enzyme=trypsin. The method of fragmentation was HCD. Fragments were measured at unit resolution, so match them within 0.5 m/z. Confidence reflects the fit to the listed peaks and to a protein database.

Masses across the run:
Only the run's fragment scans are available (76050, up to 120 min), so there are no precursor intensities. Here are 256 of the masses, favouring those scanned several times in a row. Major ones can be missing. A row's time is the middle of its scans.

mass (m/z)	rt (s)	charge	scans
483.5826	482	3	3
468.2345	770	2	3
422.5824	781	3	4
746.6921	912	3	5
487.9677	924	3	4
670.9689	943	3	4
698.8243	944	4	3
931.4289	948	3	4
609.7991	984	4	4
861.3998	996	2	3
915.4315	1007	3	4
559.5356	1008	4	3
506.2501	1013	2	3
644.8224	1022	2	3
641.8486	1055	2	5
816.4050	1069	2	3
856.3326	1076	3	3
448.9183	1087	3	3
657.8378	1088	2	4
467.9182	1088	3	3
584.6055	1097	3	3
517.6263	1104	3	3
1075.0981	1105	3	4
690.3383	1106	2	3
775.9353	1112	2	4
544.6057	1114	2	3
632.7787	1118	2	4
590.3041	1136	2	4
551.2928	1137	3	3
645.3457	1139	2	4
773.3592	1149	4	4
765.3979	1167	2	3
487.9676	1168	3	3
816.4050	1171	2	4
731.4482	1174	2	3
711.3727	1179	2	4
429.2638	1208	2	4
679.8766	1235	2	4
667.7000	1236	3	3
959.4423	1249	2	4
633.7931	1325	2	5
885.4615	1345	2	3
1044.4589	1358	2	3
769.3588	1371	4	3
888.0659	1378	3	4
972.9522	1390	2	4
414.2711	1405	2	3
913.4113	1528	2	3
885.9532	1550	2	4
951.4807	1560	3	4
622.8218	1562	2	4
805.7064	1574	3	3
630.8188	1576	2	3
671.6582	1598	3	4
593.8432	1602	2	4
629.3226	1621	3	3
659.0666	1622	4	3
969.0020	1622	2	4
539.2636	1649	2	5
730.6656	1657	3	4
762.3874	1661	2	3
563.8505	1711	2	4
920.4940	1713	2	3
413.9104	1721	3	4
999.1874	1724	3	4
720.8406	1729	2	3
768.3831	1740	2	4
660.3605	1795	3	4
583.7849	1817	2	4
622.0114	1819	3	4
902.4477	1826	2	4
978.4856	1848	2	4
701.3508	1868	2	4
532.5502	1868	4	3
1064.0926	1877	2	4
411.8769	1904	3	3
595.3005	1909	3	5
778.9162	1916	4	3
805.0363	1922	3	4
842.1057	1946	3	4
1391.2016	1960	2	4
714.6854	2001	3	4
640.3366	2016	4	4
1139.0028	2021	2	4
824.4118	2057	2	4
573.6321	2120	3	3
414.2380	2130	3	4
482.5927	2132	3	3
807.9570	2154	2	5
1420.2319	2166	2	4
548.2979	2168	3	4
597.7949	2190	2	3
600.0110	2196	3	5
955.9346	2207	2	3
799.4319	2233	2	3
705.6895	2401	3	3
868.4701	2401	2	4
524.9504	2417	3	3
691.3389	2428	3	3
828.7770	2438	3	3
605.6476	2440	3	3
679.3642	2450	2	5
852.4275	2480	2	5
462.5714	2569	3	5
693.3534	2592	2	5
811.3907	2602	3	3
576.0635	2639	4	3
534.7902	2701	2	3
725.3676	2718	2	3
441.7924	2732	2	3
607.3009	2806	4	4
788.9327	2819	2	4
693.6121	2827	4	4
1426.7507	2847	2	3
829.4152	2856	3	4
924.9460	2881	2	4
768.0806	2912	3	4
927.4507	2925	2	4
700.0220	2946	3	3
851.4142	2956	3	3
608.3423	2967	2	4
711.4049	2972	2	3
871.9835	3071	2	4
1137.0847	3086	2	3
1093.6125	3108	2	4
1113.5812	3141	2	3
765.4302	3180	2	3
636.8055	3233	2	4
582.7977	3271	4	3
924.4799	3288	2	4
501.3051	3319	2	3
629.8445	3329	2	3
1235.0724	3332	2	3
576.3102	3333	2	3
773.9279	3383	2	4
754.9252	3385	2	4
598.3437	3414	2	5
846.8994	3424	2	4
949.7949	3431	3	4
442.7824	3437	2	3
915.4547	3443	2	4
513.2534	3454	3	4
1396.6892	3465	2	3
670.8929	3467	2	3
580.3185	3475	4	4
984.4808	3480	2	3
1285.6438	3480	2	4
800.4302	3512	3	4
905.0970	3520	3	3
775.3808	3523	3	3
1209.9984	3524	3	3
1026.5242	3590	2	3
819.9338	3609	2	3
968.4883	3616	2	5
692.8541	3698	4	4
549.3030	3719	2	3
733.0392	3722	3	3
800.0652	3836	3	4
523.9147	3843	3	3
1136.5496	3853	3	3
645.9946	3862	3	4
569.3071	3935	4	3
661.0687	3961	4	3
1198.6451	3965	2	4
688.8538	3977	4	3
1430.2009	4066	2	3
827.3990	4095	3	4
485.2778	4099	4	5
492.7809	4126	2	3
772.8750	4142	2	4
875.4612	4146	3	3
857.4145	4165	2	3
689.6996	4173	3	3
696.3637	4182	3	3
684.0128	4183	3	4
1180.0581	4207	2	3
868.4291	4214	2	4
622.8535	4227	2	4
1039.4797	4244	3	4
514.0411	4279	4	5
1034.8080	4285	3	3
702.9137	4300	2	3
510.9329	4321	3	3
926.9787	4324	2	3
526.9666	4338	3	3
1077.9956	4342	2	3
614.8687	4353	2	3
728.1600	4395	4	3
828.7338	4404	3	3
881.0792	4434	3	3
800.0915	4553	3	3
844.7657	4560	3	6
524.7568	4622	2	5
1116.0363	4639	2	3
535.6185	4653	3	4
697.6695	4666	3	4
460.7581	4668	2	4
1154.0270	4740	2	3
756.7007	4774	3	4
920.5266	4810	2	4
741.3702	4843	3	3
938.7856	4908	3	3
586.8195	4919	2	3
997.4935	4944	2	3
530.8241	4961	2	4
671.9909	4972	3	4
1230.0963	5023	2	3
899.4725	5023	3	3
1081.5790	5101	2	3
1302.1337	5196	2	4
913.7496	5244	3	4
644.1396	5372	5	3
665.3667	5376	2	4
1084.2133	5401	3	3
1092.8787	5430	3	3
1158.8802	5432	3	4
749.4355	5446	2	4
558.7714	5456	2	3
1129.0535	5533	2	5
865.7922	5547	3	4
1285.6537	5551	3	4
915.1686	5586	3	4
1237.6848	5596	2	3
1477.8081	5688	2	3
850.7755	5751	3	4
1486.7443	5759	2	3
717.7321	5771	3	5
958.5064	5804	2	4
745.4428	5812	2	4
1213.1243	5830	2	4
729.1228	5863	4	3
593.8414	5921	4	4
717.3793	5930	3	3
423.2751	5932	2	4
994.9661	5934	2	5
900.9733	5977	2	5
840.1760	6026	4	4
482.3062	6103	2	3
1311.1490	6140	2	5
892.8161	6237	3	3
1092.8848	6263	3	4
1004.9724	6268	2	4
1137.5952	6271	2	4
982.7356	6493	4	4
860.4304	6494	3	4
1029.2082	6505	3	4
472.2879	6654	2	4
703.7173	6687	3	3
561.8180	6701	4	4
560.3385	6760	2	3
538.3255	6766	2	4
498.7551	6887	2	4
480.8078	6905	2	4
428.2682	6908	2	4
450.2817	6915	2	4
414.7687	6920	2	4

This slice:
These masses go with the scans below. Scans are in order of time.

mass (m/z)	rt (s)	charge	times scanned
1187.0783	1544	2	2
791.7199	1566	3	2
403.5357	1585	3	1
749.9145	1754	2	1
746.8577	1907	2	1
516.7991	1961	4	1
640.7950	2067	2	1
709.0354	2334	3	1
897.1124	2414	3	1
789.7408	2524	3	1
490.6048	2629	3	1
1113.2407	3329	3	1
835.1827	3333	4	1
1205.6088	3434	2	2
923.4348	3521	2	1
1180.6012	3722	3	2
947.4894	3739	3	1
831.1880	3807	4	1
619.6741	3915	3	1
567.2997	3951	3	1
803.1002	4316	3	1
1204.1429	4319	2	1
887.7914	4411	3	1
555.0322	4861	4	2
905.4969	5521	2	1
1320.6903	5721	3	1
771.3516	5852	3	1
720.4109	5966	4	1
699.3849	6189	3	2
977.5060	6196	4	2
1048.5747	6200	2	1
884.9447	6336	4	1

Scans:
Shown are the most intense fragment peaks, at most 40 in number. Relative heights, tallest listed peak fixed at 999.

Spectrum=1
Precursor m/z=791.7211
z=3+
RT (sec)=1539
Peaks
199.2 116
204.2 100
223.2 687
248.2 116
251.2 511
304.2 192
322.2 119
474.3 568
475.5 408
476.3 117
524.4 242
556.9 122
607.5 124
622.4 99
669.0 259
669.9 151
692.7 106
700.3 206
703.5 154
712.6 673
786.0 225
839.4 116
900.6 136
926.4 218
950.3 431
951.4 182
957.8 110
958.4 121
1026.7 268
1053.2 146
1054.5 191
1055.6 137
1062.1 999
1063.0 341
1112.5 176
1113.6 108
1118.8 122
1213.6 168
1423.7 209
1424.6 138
First choice: HIAHDFNDPLTWSHNRVEGK
Estimated confidence: 99%
Interpreted peaks:
ion	m/z
y2	204.2
a2	223.2
b2	251.2
b3-H2O	304.2
b3	322.2
b9++	524.4
y9++	556.9
y10++	607.5
b11-H2O++	622.4
y12-H2O++	703.5
y12++	712.6
parent-H2O+++	786.0
y7	839.4
y15++	900.6
y8	926.4
b8	950.3
b8 13C	951.4
y16++	958.4
y17++	1026.7
y18++	1062.1
y9	1112.5
y9 13C	1113.6
y19++	1118.8
y10	1213.6
y12	1423.7
y12 13C	1424.6

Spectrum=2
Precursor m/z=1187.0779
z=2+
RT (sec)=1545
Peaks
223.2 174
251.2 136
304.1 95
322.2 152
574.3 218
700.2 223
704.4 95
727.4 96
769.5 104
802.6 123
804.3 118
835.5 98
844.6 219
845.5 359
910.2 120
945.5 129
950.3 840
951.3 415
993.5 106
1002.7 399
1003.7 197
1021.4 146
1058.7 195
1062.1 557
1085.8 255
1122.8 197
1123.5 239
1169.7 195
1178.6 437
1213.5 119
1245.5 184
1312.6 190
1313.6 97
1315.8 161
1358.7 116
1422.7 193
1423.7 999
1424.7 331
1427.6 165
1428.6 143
The same neutral mass as scan 1, in a different charge state and at about the same time. The peaks in common include that scan's b2, b3, b8, y10, y12 and y18++.
First choice: HIAHDFNDPLTWSHNRVEGK
Estimated confidence: 90%
Interpreted peaks:
ion	m/z
a2	223.2
b2	251.2
b3-H2O	304.1
b3	322.2
b5	574.3
b7	835.5
b8	950.3
b8 13C	951.3
y18++	1062.1
y10	1213.5
y12	1423.7
y12 13C	1424.7

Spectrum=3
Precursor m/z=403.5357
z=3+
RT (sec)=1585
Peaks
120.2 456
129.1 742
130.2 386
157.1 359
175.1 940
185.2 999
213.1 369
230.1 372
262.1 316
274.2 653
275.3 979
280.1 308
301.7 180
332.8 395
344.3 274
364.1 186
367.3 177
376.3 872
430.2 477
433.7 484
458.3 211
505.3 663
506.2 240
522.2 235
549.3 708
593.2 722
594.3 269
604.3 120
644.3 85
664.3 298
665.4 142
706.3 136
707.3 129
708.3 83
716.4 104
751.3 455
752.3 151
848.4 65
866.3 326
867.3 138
First choice: DNLDSDFKVR
Estimated confidence: 99%
Interpreted peaks:
ion	m/z
immonium F	120.2
y1-H2O	157.1
y1	175.1
b2-NH3	213.1
b2	230.1
y2	274.2
y4++	275.3
y5++	332.8
y6-H2O++	367.3
y6++	376.3
y7++	433.7
b4	458.3
y4	549.3
y5	664.3
y5 13C	665.4
y6	751.3
y6 13C	752.3
y7-H2O	848.4
y7	866.3
y7 13C	867.3

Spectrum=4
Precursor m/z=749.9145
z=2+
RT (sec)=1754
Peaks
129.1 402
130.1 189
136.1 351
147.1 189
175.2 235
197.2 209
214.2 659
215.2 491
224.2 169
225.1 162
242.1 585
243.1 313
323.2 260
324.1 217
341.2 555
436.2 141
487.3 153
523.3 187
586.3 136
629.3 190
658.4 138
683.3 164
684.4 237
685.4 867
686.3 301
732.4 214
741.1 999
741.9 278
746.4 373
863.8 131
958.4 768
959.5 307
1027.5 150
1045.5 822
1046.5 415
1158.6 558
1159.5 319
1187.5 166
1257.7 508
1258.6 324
First choice: QLVLSPDARDGSLK
Estimated confidence: 99%
Interpreted peaks:
ion	m/z
y1-H2O	129.1
y1	147.1
a2	214.2
b2-H2O	224.2
b2	242.1
b3-H2O	323.2
b3	341.2
b4-H2O	436.2
b5-H2O	523.3
y12++	629.3
y6-NH3	658.4
parent-H2O++	741.1
y7	746.4
y9	958.4
y9 13C	959.5
y10-H2O	1027.5
y10	1045.5
y10 13C	1046.5
y11	1158.6
y11 13C	1159.5
y12	1257.7
y12 13C	1258.6

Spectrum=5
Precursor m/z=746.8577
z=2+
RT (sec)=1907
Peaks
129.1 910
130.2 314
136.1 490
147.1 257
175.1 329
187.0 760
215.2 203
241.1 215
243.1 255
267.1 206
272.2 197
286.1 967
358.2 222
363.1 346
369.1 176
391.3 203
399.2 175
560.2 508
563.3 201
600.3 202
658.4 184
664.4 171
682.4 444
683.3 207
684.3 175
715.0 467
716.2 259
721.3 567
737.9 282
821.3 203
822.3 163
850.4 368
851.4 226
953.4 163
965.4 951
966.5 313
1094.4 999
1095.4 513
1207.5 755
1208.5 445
First choice: DAVLEDEGTTVTSR
Estimated confidence: 99%
Interpreted peaks:
ion	m/z
y1	175.1
b2	187.0
b3	286.1
y3	363.1
b4	399.2
y5	563.3
y6	664.4
y7	721.3
parent-H2O++	737.9
y8	850.4
y8 13C	851.4
y9	965.4
y9 13C	966.5
y10	1094.4
y10 13C	1095.4
y11	1207.5
y11 13C	1208.5

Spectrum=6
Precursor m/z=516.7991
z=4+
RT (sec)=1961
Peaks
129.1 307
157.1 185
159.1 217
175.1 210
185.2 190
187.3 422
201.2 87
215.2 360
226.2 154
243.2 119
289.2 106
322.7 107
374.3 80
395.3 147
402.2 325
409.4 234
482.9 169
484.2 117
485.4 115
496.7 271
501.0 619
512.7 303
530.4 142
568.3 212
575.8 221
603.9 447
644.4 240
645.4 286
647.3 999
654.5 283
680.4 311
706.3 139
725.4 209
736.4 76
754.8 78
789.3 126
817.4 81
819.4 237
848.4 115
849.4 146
First choice: TIRIPVHM[+15.9949]IETINKLNR
Estimated confidence: 99%
Interpreted peaks:
ion	m/z
y1-H2O	157.1
y1	175.1
b2	215.2
y2	289.2
y5++	322.7
y3	402.2
b7++	409.4
b8++	482.9
b4	484.2
y4	530.4
b10++	603.9
y5	644.4
b11-H2O++	645.4
b11++	654.5
b6	680.4
b7	817.4

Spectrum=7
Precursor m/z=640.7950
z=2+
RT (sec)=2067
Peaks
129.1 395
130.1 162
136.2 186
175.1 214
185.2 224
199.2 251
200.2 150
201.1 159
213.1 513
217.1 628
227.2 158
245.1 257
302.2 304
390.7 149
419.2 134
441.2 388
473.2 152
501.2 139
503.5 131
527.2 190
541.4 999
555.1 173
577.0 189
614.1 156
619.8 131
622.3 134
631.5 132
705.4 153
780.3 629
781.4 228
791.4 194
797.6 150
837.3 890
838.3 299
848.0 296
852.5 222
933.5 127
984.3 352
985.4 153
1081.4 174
First choice: AGAPFGPGANPMHG
Estimated confidence: 99%
Interpreted peaks:
ion	m/z
b2	129.1
y2	213.1
y8++	390.7
y9++	419.2
y4	441.2
a6	473.2
b6	501.2
y11++	541.4
y5	555.1
y12++	577.0
y8	780.3
y8 13C	781.4
y9	837.3
y9 13C	838.3
y10	984.3
y10 13C	985.4
y11	1081.4

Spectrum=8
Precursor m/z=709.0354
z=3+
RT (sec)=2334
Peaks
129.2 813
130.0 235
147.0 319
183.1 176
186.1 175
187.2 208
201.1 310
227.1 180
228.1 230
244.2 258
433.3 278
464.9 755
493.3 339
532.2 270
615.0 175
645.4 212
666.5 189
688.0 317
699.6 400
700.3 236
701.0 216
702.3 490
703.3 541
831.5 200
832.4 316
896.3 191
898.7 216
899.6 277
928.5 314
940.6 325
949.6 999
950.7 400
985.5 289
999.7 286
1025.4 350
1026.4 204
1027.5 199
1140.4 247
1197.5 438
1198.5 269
First choice: AGVTFRYTEN[+0.9840]GPEGLVTGKK
Estimated confidence: 95%
Interpreted peaks:
ion	m/z
y1	147.0
b3	228.1
y4	433.3
y9++	464.9
y10++	493.3
y5	532.2
y6	645.4
y7	702.3
y8	831.5
b8	896.3
y16++	898.7
y9	928.5
y17-H2O++	940.6
y17++	949.6
y10	985.5
b9	1025.4
b9 13C	1026.4
b10	1140.4
b11	1197.5
b11 13C	1198.5

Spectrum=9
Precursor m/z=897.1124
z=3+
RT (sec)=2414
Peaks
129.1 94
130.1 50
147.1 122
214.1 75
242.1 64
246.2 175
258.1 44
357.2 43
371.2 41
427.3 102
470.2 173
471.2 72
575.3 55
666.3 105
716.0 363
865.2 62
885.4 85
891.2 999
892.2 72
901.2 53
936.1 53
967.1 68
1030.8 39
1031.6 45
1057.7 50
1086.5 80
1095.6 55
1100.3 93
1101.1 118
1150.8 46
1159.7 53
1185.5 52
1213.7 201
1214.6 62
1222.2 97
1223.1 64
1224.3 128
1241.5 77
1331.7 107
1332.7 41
First choice: QLEQEQMKQDVPSFRPGDTVEVK with an M+1 precursor
Estimated confidence: 80%
Interpreted peaks:
ion	m/z
y1-H2O	129.1
y1	147.1
a2	214.1
b2	242.1
y2	246.2
y3-H2O	357.2
b3	371.2
y5	575.3
y12++	666.3
y13++	716.0
parent-H2O+++	891.2
y17++	967.1
b18++	1057.7
y19-H2O++	1086.5
y19++	1095.6
y20++	1159.7
b21++	1222.2
y21++	1224.3
b10-NH3	1241.5
y12	1331.7
y12 13C	1332.7

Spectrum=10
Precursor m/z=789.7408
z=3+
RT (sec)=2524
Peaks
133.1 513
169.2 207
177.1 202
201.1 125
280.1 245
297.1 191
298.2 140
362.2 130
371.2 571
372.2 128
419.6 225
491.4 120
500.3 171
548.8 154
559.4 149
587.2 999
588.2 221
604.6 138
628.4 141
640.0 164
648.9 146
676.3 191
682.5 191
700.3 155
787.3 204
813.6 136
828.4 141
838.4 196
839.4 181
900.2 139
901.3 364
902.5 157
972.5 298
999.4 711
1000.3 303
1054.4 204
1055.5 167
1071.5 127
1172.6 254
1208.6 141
First choice: SQTVHFQGNPVTVANSIPQAGSK
Estimated confidence: 99%
Interpreted peaks:
ion	m/z
y4	362.2
b9++	500.3
b10++	548.8
y6	587.2
y6 13C	588.2
b12-H2O++	640.0
b12++	648.9
y14-NH3++ or y14-H2O++	676.3
y7	700.3
y8	787.3
b7	828.4
y9	901.3
y9 13C	902.5
y10	972.5
b9	999.4
b9 13C	1000.3
y11	1071.5
y12	1172.6

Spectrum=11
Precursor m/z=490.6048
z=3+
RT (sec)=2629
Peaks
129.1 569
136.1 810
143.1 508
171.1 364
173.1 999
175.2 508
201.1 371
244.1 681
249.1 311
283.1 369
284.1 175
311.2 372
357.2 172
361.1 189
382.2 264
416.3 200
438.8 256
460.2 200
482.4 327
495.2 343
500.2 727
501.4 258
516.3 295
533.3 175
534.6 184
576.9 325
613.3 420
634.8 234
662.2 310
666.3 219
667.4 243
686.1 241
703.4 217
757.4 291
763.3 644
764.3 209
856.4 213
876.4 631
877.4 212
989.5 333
First choice: VAFYILTEEKTR
Estimated confidence: 99%
Interpreted peaks:
ion	m/z
immonium Y	136.1
a2	143.1
b2	171.1
y1	175.2
y6++	382.2
y7++	438.8
b8-H2O++	460.2
y8++	495.2
y4-NH3	516.3
y4	533.3
y9++	576.9
y5	662.2
y11++	686.1
y6	763.3
y6 13C	764.3
y7	876.4
y7 13C	877.4
y8	989.5

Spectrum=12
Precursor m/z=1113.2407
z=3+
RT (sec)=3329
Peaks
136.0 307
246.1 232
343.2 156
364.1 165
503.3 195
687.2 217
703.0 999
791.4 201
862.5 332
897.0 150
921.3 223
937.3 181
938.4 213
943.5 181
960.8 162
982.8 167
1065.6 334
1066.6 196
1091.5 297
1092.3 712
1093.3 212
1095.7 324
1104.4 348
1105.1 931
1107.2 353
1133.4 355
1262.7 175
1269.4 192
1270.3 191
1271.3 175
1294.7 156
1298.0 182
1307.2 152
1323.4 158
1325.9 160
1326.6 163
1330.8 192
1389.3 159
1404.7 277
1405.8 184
First choice: SLYVDTAPM[+15.9949]RGQIQDIEPEQIHLAIKEAR
Estimated confidence: 90%
Interpreted peaks:
ion	m/z
immonium Y	136.0
y2	246.1
b3	364.1
y4	503.3
y6	687.2
y12++	703.0
y8	937.3
parent-H2O+++	1107.2
b10-NH3	1133.4
b22++	1269.4
y22++	1294.7
b23++	1326.6
y12	1404.7
y12 13C	1405.8

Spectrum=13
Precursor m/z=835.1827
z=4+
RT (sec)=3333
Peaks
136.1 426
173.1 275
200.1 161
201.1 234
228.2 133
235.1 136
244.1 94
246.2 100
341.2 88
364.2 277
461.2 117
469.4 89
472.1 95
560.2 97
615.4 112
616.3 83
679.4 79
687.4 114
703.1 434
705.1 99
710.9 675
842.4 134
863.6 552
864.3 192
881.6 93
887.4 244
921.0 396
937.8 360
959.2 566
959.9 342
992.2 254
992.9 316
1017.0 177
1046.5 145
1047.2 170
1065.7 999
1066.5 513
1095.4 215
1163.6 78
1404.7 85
First choice: SLYVDTAPM[+15.9949]RGQIQDIEPEQIHLAIKEAR
Estimated confidence: 40%
Interpreted peaks:
ion	m/z
immonium Y	136.1
a2	173.1
b2	201.1
y2-H2O	228.2
y2	246.2
b3	364.2
y8++	469.4
b5-H2O	560.2
b6	679.4
y6	687.4
y12++	703.1
y22+++	863.6
y15++	881.6
y23+++	887.4
y24+++	921.0
y8	937.8
y26+++	992.2
y27+++	1046.5
y20-H2O++	1163.6
y12	1404.7

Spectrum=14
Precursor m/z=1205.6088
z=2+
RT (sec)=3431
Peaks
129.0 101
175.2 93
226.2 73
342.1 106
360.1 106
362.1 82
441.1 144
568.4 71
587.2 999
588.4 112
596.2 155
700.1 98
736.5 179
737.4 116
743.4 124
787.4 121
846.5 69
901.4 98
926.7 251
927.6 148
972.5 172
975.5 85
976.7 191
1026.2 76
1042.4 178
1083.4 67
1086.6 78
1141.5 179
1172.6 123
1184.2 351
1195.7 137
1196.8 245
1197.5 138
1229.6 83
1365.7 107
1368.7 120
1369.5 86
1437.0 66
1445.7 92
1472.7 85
Against scan 10, this peptide measures about 43.00 Da heavier. Recurring here: that scan's y4, y6, y8, y9, y10 and y12. Moved by the same mass: scan 10's b9 to 1042.4.
First choice: [+43.0058]-SQTVHFQGNPVTVANSIPQAGSK
Estimated confidence: 85%
Interpreted peaks:
ion	m/z
y1-H2O	129.0
b3-H2O	342.1
b3	360.1
y4	362.1
b4-H2O	441.1
a5	568.4
y6	587.2
y6 13C	588.4
b5	596.2
b6	743.4
y8	787.4
y9	901.4
y10	972.5
y19++	976.7
y20++	1026.2
b9	1042.4
y12	1172.6
parent-H2O++	1196.8
y14	1368.7
y14 13C	1369.5

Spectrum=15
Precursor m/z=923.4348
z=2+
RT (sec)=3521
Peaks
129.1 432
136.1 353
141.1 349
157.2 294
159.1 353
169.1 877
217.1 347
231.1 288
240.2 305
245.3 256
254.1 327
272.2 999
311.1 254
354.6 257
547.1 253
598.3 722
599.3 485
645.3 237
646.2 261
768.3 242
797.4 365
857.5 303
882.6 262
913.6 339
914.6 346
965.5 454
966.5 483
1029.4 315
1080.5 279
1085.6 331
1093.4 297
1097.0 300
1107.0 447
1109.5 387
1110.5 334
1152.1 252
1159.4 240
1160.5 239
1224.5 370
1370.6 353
First choice: LMTEFNYNSVM[+15.9949]QVPR with an M+1 precursor
Estimated confidence: 35%
Interpreted peaks:
ion	m/z
immonium Y	136.1
y1-H2O	157.2
a2	217.1
b2	245.3
y2-H2O	254.1
y2	272.2
y5	646.2
parent-H2O++	913.6
y9	1109.5
y9 13C	1110.5
y11	1370.6

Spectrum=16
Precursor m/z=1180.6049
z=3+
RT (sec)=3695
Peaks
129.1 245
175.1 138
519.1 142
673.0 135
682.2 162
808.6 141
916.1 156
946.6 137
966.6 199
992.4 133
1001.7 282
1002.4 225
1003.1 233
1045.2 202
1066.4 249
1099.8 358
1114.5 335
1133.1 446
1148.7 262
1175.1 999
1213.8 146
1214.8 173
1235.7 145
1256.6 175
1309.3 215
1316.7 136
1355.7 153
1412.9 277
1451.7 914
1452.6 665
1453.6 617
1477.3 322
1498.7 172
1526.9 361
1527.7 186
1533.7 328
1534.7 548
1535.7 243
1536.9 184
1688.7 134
First choice: LMDKVENGNIILHTNRTLEEVTGDQMGVTGVR
Estimated confidence: 60%
Interpreted peaks:
ion	m/z
y1	175.1
b17-H2O++	966.6
y10-NH3	1002.4
b10	1114.5
y22++	1213.8
y25++	1355.7
y26++	1412.9
y27++ or y14	1477.3
y28++	1526.9

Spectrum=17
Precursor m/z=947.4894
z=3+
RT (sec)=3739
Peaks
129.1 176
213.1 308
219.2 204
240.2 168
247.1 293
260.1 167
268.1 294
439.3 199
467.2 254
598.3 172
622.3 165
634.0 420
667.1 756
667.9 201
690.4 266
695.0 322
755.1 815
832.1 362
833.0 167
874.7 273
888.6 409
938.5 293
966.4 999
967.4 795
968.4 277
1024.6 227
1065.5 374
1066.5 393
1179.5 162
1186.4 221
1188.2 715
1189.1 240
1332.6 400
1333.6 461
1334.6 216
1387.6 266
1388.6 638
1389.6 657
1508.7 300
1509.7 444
First choice: TDLHGTAVRVTDIEPGLVGGTEFSNVR
Estimated confidence: 90%
Interpreted peaks:
ion	m/z
a4	439.3
b4	467.2
y5	622.3
b12++	634.0
y13++	667.1
b13++	690.4
b14++	755.1
b16++	832.1
b17++	888.6
y9	966.4
y10	1065.5
y13	1332.6
b26++	1333.6
b14	1508.7

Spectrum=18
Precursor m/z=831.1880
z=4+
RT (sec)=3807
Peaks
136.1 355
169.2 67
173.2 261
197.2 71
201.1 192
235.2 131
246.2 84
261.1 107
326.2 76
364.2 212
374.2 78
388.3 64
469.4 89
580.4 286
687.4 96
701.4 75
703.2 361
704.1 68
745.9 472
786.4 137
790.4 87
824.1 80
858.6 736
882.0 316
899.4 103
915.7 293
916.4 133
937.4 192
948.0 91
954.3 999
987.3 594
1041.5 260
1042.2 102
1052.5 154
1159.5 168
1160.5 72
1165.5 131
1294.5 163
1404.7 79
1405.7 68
Relative to scan 12, this peptide measures about 15.98 Da lighter. Shared peaks include scan 12's b3, y2, y6, y8 and y12++.
First choice: SLYVDTAPMRGQIQDIEPEQIHLAIKEAR
Estimated confidence: 90%
Interpreted peaks:
ion	m/z
immonium Y	136.1
a2	173.2
b2	201.1
y2	246.2
b3	364.2
y8++	469.4
y6	687.4
y12++	703.2
y14++	824.1
y22+++	858.6
y24+++	915.7
y8	937.4
y25-H2O+++	948.0
y25+++	954.3
y26+++	987.3
y27+++	1041.5

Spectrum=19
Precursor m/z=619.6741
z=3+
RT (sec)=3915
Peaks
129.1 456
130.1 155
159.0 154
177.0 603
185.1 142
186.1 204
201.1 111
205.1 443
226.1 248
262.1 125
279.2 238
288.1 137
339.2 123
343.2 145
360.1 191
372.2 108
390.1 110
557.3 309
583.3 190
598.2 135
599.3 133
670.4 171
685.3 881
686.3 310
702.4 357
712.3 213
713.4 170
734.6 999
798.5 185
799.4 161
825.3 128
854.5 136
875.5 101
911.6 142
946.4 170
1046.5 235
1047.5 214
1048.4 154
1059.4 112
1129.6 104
First choice: GFGQPQLAM[+15.9949]ILPLDGRK
Estimated confidence: 99%
Interpreted peaks:
ion	m/z
y1-H2O	129.1
a2	177.0
b2	205.1
b3	262.1
y6++ or y3-NH3	343.2
y3	360.1
b4-H2O	372.2
b4	390.1
b6-NH3	598.2
y6	685.3
y6 13C	686.3
y13++	734.6
y7	798.5
y8	911.6
b9	946.4
b10	1059.4
y10	1129.6

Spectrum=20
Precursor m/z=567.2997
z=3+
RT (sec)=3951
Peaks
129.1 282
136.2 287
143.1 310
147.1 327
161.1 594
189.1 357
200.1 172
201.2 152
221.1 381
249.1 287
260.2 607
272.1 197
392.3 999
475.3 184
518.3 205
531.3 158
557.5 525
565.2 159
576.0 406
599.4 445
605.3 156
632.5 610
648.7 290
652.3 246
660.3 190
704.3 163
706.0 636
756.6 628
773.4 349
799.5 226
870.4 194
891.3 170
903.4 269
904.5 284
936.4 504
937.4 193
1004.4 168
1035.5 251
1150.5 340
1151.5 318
First choice: TSTFLDVYIERDLK
Estimated confidence: 99%
Interpreted peaks:
ion	m/z
y1-H2O	129.1
immonium Y	136.2
y1	147.1
a2	161.1
b2	189.1
y2	260.2
b3-H2O	272.1
y8++	518.3
y4	531.3
y9++	576.0
y10++	632.5
y5	660.3
y11++	706.0
y12++	756.6
y6	773.4
y7	936.4
y7 13C	937.4
y8	1035.5
y9	1150.5

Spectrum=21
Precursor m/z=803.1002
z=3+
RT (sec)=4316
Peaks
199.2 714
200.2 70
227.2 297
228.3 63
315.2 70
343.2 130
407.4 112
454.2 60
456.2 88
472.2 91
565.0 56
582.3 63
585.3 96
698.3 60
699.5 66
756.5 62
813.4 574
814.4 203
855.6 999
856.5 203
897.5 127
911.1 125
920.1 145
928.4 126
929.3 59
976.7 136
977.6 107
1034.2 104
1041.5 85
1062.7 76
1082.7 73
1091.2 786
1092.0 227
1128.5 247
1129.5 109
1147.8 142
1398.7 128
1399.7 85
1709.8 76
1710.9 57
First choice: ILGGDLEPTLGNVSLDPNERIGK
Estimated confidence: 99%
Interpreted peaks:
ion	m/z
a2	199.2
b2	227.2
y7++	407.4
b5	456.2
y5-NH3	585.3
y14++	756.5
y7	813.4
y7 13C	814.4
y16++	855.6
y17-H2O++	911.1
y17++	920.1
y8	928.4
y8 13C	929.3
y18++	976.7
y19++	1034.2
y9	1041.5
y20++	1062.7
y21++	1091.2
y10	1128.5
y10 13C	1129.5
y22++	1147.8
y13	1398.7
y13 13C	1399.7
y16	1709.8
y16 13C	1710.9

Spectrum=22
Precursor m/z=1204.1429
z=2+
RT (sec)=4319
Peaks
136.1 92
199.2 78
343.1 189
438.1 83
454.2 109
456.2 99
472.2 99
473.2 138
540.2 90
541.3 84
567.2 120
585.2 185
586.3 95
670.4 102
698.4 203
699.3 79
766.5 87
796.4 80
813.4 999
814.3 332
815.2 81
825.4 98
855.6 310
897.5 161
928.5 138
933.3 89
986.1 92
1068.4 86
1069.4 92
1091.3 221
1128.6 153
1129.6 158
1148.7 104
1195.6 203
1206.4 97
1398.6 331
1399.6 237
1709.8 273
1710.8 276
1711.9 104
The same neutral mass as scan 21, at another charge and at about the same time. Recurring here: that scan's b5, y7, y8, y10, y13, y16, y16++ and y21++.
First choice: ILGGDLEPTLGNVSLDPNERIGK
Estimated confidence: 90%
Interpreted peaks:
ion	m/z
a2	199.2
b5-H2O	438.1
b5	456.2
y4	473.2
y5-NH3	585.2
y5-NH3 13C	586.3
a7	670.4
b7	698.4
y7-NH3	796.4
y7	813.4
y7 13C	814.3
y16++	855.6
y8	928.5
y21++	1091.3
y10	1128.6
y13	1398.6
y13 13C	1399.6
y16	1709.8
y16 13C	1710.8

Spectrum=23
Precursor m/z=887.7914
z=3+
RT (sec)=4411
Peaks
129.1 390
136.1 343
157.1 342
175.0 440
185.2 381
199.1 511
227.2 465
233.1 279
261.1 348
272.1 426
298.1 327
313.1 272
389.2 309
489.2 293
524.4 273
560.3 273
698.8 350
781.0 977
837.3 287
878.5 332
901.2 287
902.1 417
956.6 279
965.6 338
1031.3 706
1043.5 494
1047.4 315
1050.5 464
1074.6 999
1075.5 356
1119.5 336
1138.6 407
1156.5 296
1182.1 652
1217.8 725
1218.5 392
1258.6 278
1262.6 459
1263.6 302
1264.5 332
First choice: ILASQSMQQLPTDMQSTLRELNR with an M+1 precursor
Estimated confidence: 90%
Interpreted peaks:
ion	m/z
y1-H2O	157.1
y1	175.0
a2	199.1
b2	227.2
b3	298.1
y13++	781.0
y14++ or b15++	837.3
y15++ or y7	901.2
y16-H2O++	956.6
y16++	965.6
y17++	1031.3
y18++	1074.6
y19++	1138.6
y20++	1182.1
y21++	1217.8

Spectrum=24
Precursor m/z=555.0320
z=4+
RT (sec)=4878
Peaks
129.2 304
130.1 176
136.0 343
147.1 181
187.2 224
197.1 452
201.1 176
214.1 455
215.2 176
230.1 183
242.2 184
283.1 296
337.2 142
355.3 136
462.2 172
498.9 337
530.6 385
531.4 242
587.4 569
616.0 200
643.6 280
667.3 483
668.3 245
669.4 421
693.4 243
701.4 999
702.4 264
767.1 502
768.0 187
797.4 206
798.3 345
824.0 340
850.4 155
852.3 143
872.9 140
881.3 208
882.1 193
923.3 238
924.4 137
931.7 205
First choice: QLLTDNMDILHAMKDALM[+15.9949]K
Estimated confidence: 70%
Other contenders: QLLTDNMDILHAM[+15.9949]KDALMK, probability 30%
These differ only in where the modification sits.
Interpreted peaks under the best match:
ion	m/z
y1-H2O	129.2
y1	147.1
a2	214.1
b2	242.2
b3-H2O	337.2
b3	355.3
y8++ or y12-H2O+++	462.2
y9++	530.6
y10++	587.4
b6-H2O	667.3
b6-H2O 13C	668.3
y12++	701.4
y13++	767.1
b7-H2O	798.3
y14++	824.0
y7	852.3
y15++	881.3

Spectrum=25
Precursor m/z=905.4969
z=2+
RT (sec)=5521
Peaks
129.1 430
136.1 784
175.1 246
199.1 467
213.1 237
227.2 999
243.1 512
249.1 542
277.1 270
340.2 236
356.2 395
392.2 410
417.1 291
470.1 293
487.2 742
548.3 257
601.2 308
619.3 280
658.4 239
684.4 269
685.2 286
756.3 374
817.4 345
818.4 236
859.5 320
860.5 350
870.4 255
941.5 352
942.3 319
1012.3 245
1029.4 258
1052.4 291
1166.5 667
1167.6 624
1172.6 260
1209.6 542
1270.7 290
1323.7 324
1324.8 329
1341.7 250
First choice: LLIEEEAAKLVNPEEL
Estimated confidence: 90%
Interpreted peaks:
ion	m/z
a2	199.1
b2	227.2
y2-H2O	243.1
b3	340.2
y4-NH3	470.1
y4	487.2
y5	601.2
y8	941.5
b11	1209.6
b12	1323.7
b12 13C	1324.8
y12	1341.7

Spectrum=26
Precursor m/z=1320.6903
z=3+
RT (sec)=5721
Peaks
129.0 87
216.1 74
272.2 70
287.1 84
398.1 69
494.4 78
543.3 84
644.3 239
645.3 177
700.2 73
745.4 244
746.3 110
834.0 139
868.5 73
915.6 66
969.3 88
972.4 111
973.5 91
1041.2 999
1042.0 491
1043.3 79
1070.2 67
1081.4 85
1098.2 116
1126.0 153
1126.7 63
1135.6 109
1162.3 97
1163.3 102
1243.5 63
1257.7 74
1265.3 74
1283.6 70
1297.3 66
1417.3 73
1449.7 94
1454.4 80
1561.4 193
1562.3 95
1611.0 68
First choice: GATIPYHPSLSLGTVLLSANQGFSVQGQYGAVTPAEVTK with an M+1 precursor
Estimated confidence: 30%
Other contenders: GATIPYHPSLSLGTVLLSANQGFSVQGQ[+0.9840]YGAVTPAEVTK, probability 10%; GATIPYHPSLSLGTVLLSANQGFSVQ[+0.9840]GQYGAVTPAEVTK, probability 10%
Interpreted peaks under the best match:
ion	m/z
b2	129.0
y6	644.3
y7	745.4
y7 13C	746.3
y9	915.6
y10	972.4
y20++	1041.2
y11	1135.6
b23++	1163.3

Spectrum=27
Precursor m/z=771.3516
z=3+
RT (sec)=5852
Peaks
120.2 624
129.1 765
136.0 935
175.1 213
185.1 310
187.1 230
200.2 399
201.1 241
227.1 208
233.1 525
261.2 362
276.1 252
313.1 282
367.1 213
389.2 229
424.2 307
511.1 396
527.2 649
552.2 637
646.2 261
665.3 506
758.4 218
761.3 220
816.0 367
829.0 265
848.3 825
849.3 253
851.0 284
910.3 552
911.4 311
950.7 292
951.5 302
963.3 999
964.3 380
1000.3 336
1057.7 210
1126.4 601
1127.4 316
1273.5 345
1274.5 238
First choice: [-17.0265]-QLAQQLNMEFYDSDQEIEK
Estimated confidence: 99%
Interpreted peaks:
ion	m/z
immonium F	120.2
y1-H2O	129.1
immonium Y	136.0
y2	276.1
y3	389.2
b4	424.2
b9-H2O++	511.1
b5	552.2
y5	646.2
b6	665.3
y12-H2O++	758.4
y6 or b7-H2O	761.3
y7	848.3
y7 13C	849.3
b8	910.3
b8 13C	911.4
y8	963.3
y8 13C	964.3
y9	1126.4
y9 13C	1127.4
y10	1273.5
y10 13C	1274.5

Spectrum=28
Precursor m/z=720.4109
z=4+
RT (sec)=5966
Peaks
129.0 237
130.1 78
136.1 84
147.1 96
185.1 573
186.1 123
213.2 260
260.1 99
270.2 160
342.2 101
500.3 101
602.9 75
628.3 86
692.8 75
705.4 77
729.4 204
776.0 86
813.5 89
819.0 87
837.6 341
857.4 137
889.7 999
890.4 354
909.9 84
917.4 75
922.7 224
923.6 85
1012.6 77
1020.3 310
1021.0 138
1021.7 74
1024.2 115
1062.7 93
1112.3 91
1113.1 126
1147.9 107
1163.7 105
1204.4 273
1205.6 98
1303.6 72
First choice: IVGVGQTGKPMVDVIGWRLDDVVALIK
Estimated confidence: 90%
Interpreted peaks:
ion	m/z
y1-H2O	129.0
y1	147.1
a2	185.1
b2	213.2
y2	260.1
b3	270.2
y13+++	500.3
y12++	692.8
y21+++	776.0
y23+++	837.6
y25+++	889.7
y26+++	922.7
y18++	1020.3
y20++	1113.1

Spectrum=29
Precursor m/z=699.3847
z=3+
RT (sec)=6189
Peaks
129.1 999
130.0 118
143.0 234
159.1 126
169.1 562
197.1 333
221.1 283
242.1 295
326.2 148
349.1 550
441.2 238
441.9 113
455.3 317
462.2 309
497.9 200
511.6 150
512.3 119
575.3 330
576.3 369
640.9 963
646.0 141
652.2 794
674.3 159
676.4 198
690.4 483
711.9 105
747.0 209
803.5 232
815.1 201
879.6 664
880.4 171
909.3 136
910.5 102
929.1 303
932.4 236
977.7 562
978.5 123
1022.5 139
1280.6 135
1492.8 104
First choice: AAPVELRQWLEEVLLKSD
Estimated confidence: 99%
Interpreted peaks:
ion	m/z
b2	143.0
immonium W	159.1
y2	221.1
y3	349.1
y4	462.2
y5	575.3
y16+++	652.2
y6	674.3
b12++	711.9
y7	803.5
y13++	815.1
y14++	879.6
y15++	929.1
y8	932.4
y16++	977.7

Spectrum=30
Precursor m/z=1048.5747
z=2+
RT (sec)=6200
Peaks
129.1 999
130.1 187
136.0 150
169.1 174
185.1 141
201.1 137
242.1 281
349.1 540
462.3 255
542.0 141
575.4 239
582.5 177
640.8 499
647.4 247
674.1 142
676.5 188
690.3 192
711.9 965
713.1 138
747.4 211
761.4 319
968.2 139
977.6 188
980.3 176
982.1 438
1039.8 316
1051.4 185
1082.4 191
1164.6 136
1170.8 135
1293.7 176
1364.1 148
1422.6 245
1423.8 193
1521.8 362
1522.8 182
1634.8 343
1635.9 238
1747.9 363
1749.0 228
Same neutral mass as scan 29, in a different charge state and at about the same time. The peaks in common include scan 29's b12++, y3, y4, y5 and y16++.
First choice: AAPVELRQWLEEVLLKSD
Estimated confidence: 99%
Interpreted peaks:
ion	m/z
y3	349.1
y4	462.3
y5	575.4
b11++	647.4
b12++	711.9
b13++	761.4
y16++	977.6
b17++	982.1
parent-H2O++	1039.8
b9	1051.4
b10	1164.6
b11	1293.7
b12	1422.6
b12 13C	1423.8
b13	1521.8
b13 13C	1522.8
b14	1634.8
b14 13C	1635.9
b15	1747.9
b15 13C	1749.0

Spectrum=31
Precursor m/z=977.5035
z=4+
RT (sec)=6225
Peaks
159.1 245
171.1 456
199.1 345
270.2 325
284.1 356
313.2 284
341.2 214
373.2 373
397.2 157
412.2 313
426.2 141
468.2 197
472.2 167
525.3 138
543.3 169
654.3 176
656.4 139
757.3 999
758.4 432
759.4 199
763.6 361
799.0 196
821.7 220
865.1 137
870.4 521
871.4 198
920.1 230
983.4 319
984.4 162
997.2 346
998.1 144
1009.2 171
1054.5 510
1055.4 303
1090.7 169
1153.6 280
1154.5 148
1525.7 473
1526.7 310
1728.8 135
First choice: VVAAAIEQNYDERGIVWPDAIAPFQVAILPMNMHK
Estimated confidence: 99%
Interpreted peaks:
ion	m/z
immonium W	159.1
a2	171.1
b2	199.1
b3	270.2
y2	284.1
a4	313.2
b4	341.2
y3-H2O	397.2
b5	412.2
b6	525.3
b7	654.3
y6	757.3
y6 13C	758.4
y13++	763.6
y14++	799.0
b16++	865.1
y7	870.4
y7 13C	871.4
y8	983.4
y8 13C	984.4
y18++	997.2
y9	1054.5
y9 13C	1055.4
y10	1153.6
y10 13C	1154.5
y13	1525.7
y13 13C	1526.7
b16	1728.8

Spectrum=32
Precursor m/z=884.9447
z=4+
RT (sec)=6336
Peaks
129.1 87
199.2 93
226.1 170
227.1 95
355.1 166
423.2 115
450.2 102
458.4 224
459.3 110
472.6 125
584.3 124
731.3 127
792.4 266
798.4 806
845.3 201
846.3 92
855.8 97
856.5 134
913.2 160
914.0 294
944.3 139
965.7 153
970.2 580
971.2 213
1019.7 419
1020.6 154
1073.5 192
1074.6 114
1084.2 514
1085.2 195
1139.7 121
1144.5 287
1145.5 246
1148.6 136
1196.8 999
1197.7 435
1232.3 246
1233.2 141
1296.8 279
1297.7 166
First choice: AHYVLM[+15.9949]NVEAPQEVIDELETTFRFNDAVIR with an M+1 precursor
Estimated confidence: 80%
Other contenders: AHYVLM[+15.9949]NVEAPQEVIDELETTFRFN[+0.9840]DAVIR, probability 5%
The 1 Da shift has two readings: isotope or deamidation.
Interpreted peaks under the best match:
ion	m/z
b7++	423.2
b8++	472.6
b5	584.3
b6	731.3
y20+++	798.4
b7	845.3
b7 13C	846.3
b15++ or y14++	855.8
b16++ or y15++	913.2
b8	944.3
y16++	970.2
y17++	1019.7
b9	1073.5
b9 13C	1074.6
y18++	1084.2
b10	1144.5
b10 13C	1145.5
y20++	1196.8
y21++	1232.3
y22++	1296.8

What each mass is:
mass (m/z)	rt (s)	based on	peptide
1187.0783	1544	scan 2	HIAHDFNDPLTWSHNRVEGK
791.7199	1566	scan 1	HIAHDFNDPLTWSHNRVEGK
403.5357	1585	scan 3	DNLDSDFKVR
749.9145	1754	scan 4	QLVLSPDARDGSLK
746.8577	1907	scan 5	DAVLEDEGTTVTSR
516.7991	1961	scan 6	TIRIPVHM[+15.9949]IETINKLNR
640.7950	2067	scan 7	AGAPFGPGANPMHG
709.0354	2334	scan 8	AGVTFRYTEN[+0.9840]GPEGLVTGKK
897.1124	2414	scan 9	QLEQEQMKQDVPSFRPGDTVEVK with an M+1 precursor (uncertain)
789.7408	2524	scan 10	SQTVHFQGNPVTVANSIPQAGSK
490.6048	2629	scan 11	VAFYILTEEKTR
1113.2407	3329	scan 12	SLYVDTAPM[+15.9949]RGQIQDIEPEQIHLAIKEAR
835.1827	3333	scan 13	SLYVDTAPM[+15.9949]RGQIQDIEPEQIHLAIKEAR (only a guess)
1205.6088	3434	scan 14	[+43.0058]-SQTVHFQGNPVTVANSIPQAGSK
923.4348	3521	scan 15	LMTEFNYNSVM[+15.9949]QVPR with an M+1 precursor (only a guess)
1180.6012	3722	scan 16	LMDKVENGNIILHTNRTLEEVTGDQMGVTGVR (uncertain)
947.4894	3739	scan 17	TDLHGTAVRVTDIEPGLVGGTEFSNVR
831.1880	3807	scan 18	SLYVDTAPMRGQIQDIEPEQIHLAIKEAR
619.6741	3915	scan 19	GFGQPQLAM[+15.9949]ILPLDGRK
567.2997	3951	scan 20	TSTFLDVYIERDLK
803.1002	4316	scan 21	ILGGDLEPTLGNVSLDPNERIGK
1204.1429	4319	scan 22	ILGGDLEPTLGNVSLDPNERIGK
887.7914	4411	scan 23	ILASQSMQQLPTDMQSTLRELNR with an M+1 precursor
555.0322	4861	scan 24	QLLTDNMDILHAMKDALM[+15.9949]K (site uncertain)
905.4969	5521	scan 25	LLIEEEAAKLVNPEEL
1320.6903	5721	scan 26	GATIPYHPSLSLGTVLLSANQGFSVQGQYGAVTPAEVTK with an M+1 precursor (only a guess)
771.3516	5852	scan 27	[-17.0265]-QLAQQLNMEFYDSDQEIEK
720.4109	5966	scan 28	IVGVGQTGKPMVDVIGWRLDDVVALIK
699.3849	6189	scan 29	AAPVELRQWLEEVLLKSD
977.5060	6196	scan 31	VVAAAIEQNYDERGIVWPDAIAPFQVAILPMNMHK
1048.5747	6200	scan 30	AAPVELRQWLEEVLLKSD
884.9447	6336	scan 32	AHYVLM[+15.9949]NVEAPQEVIDELETTFRFNDAVIR with an M+1 precursor (uncertain)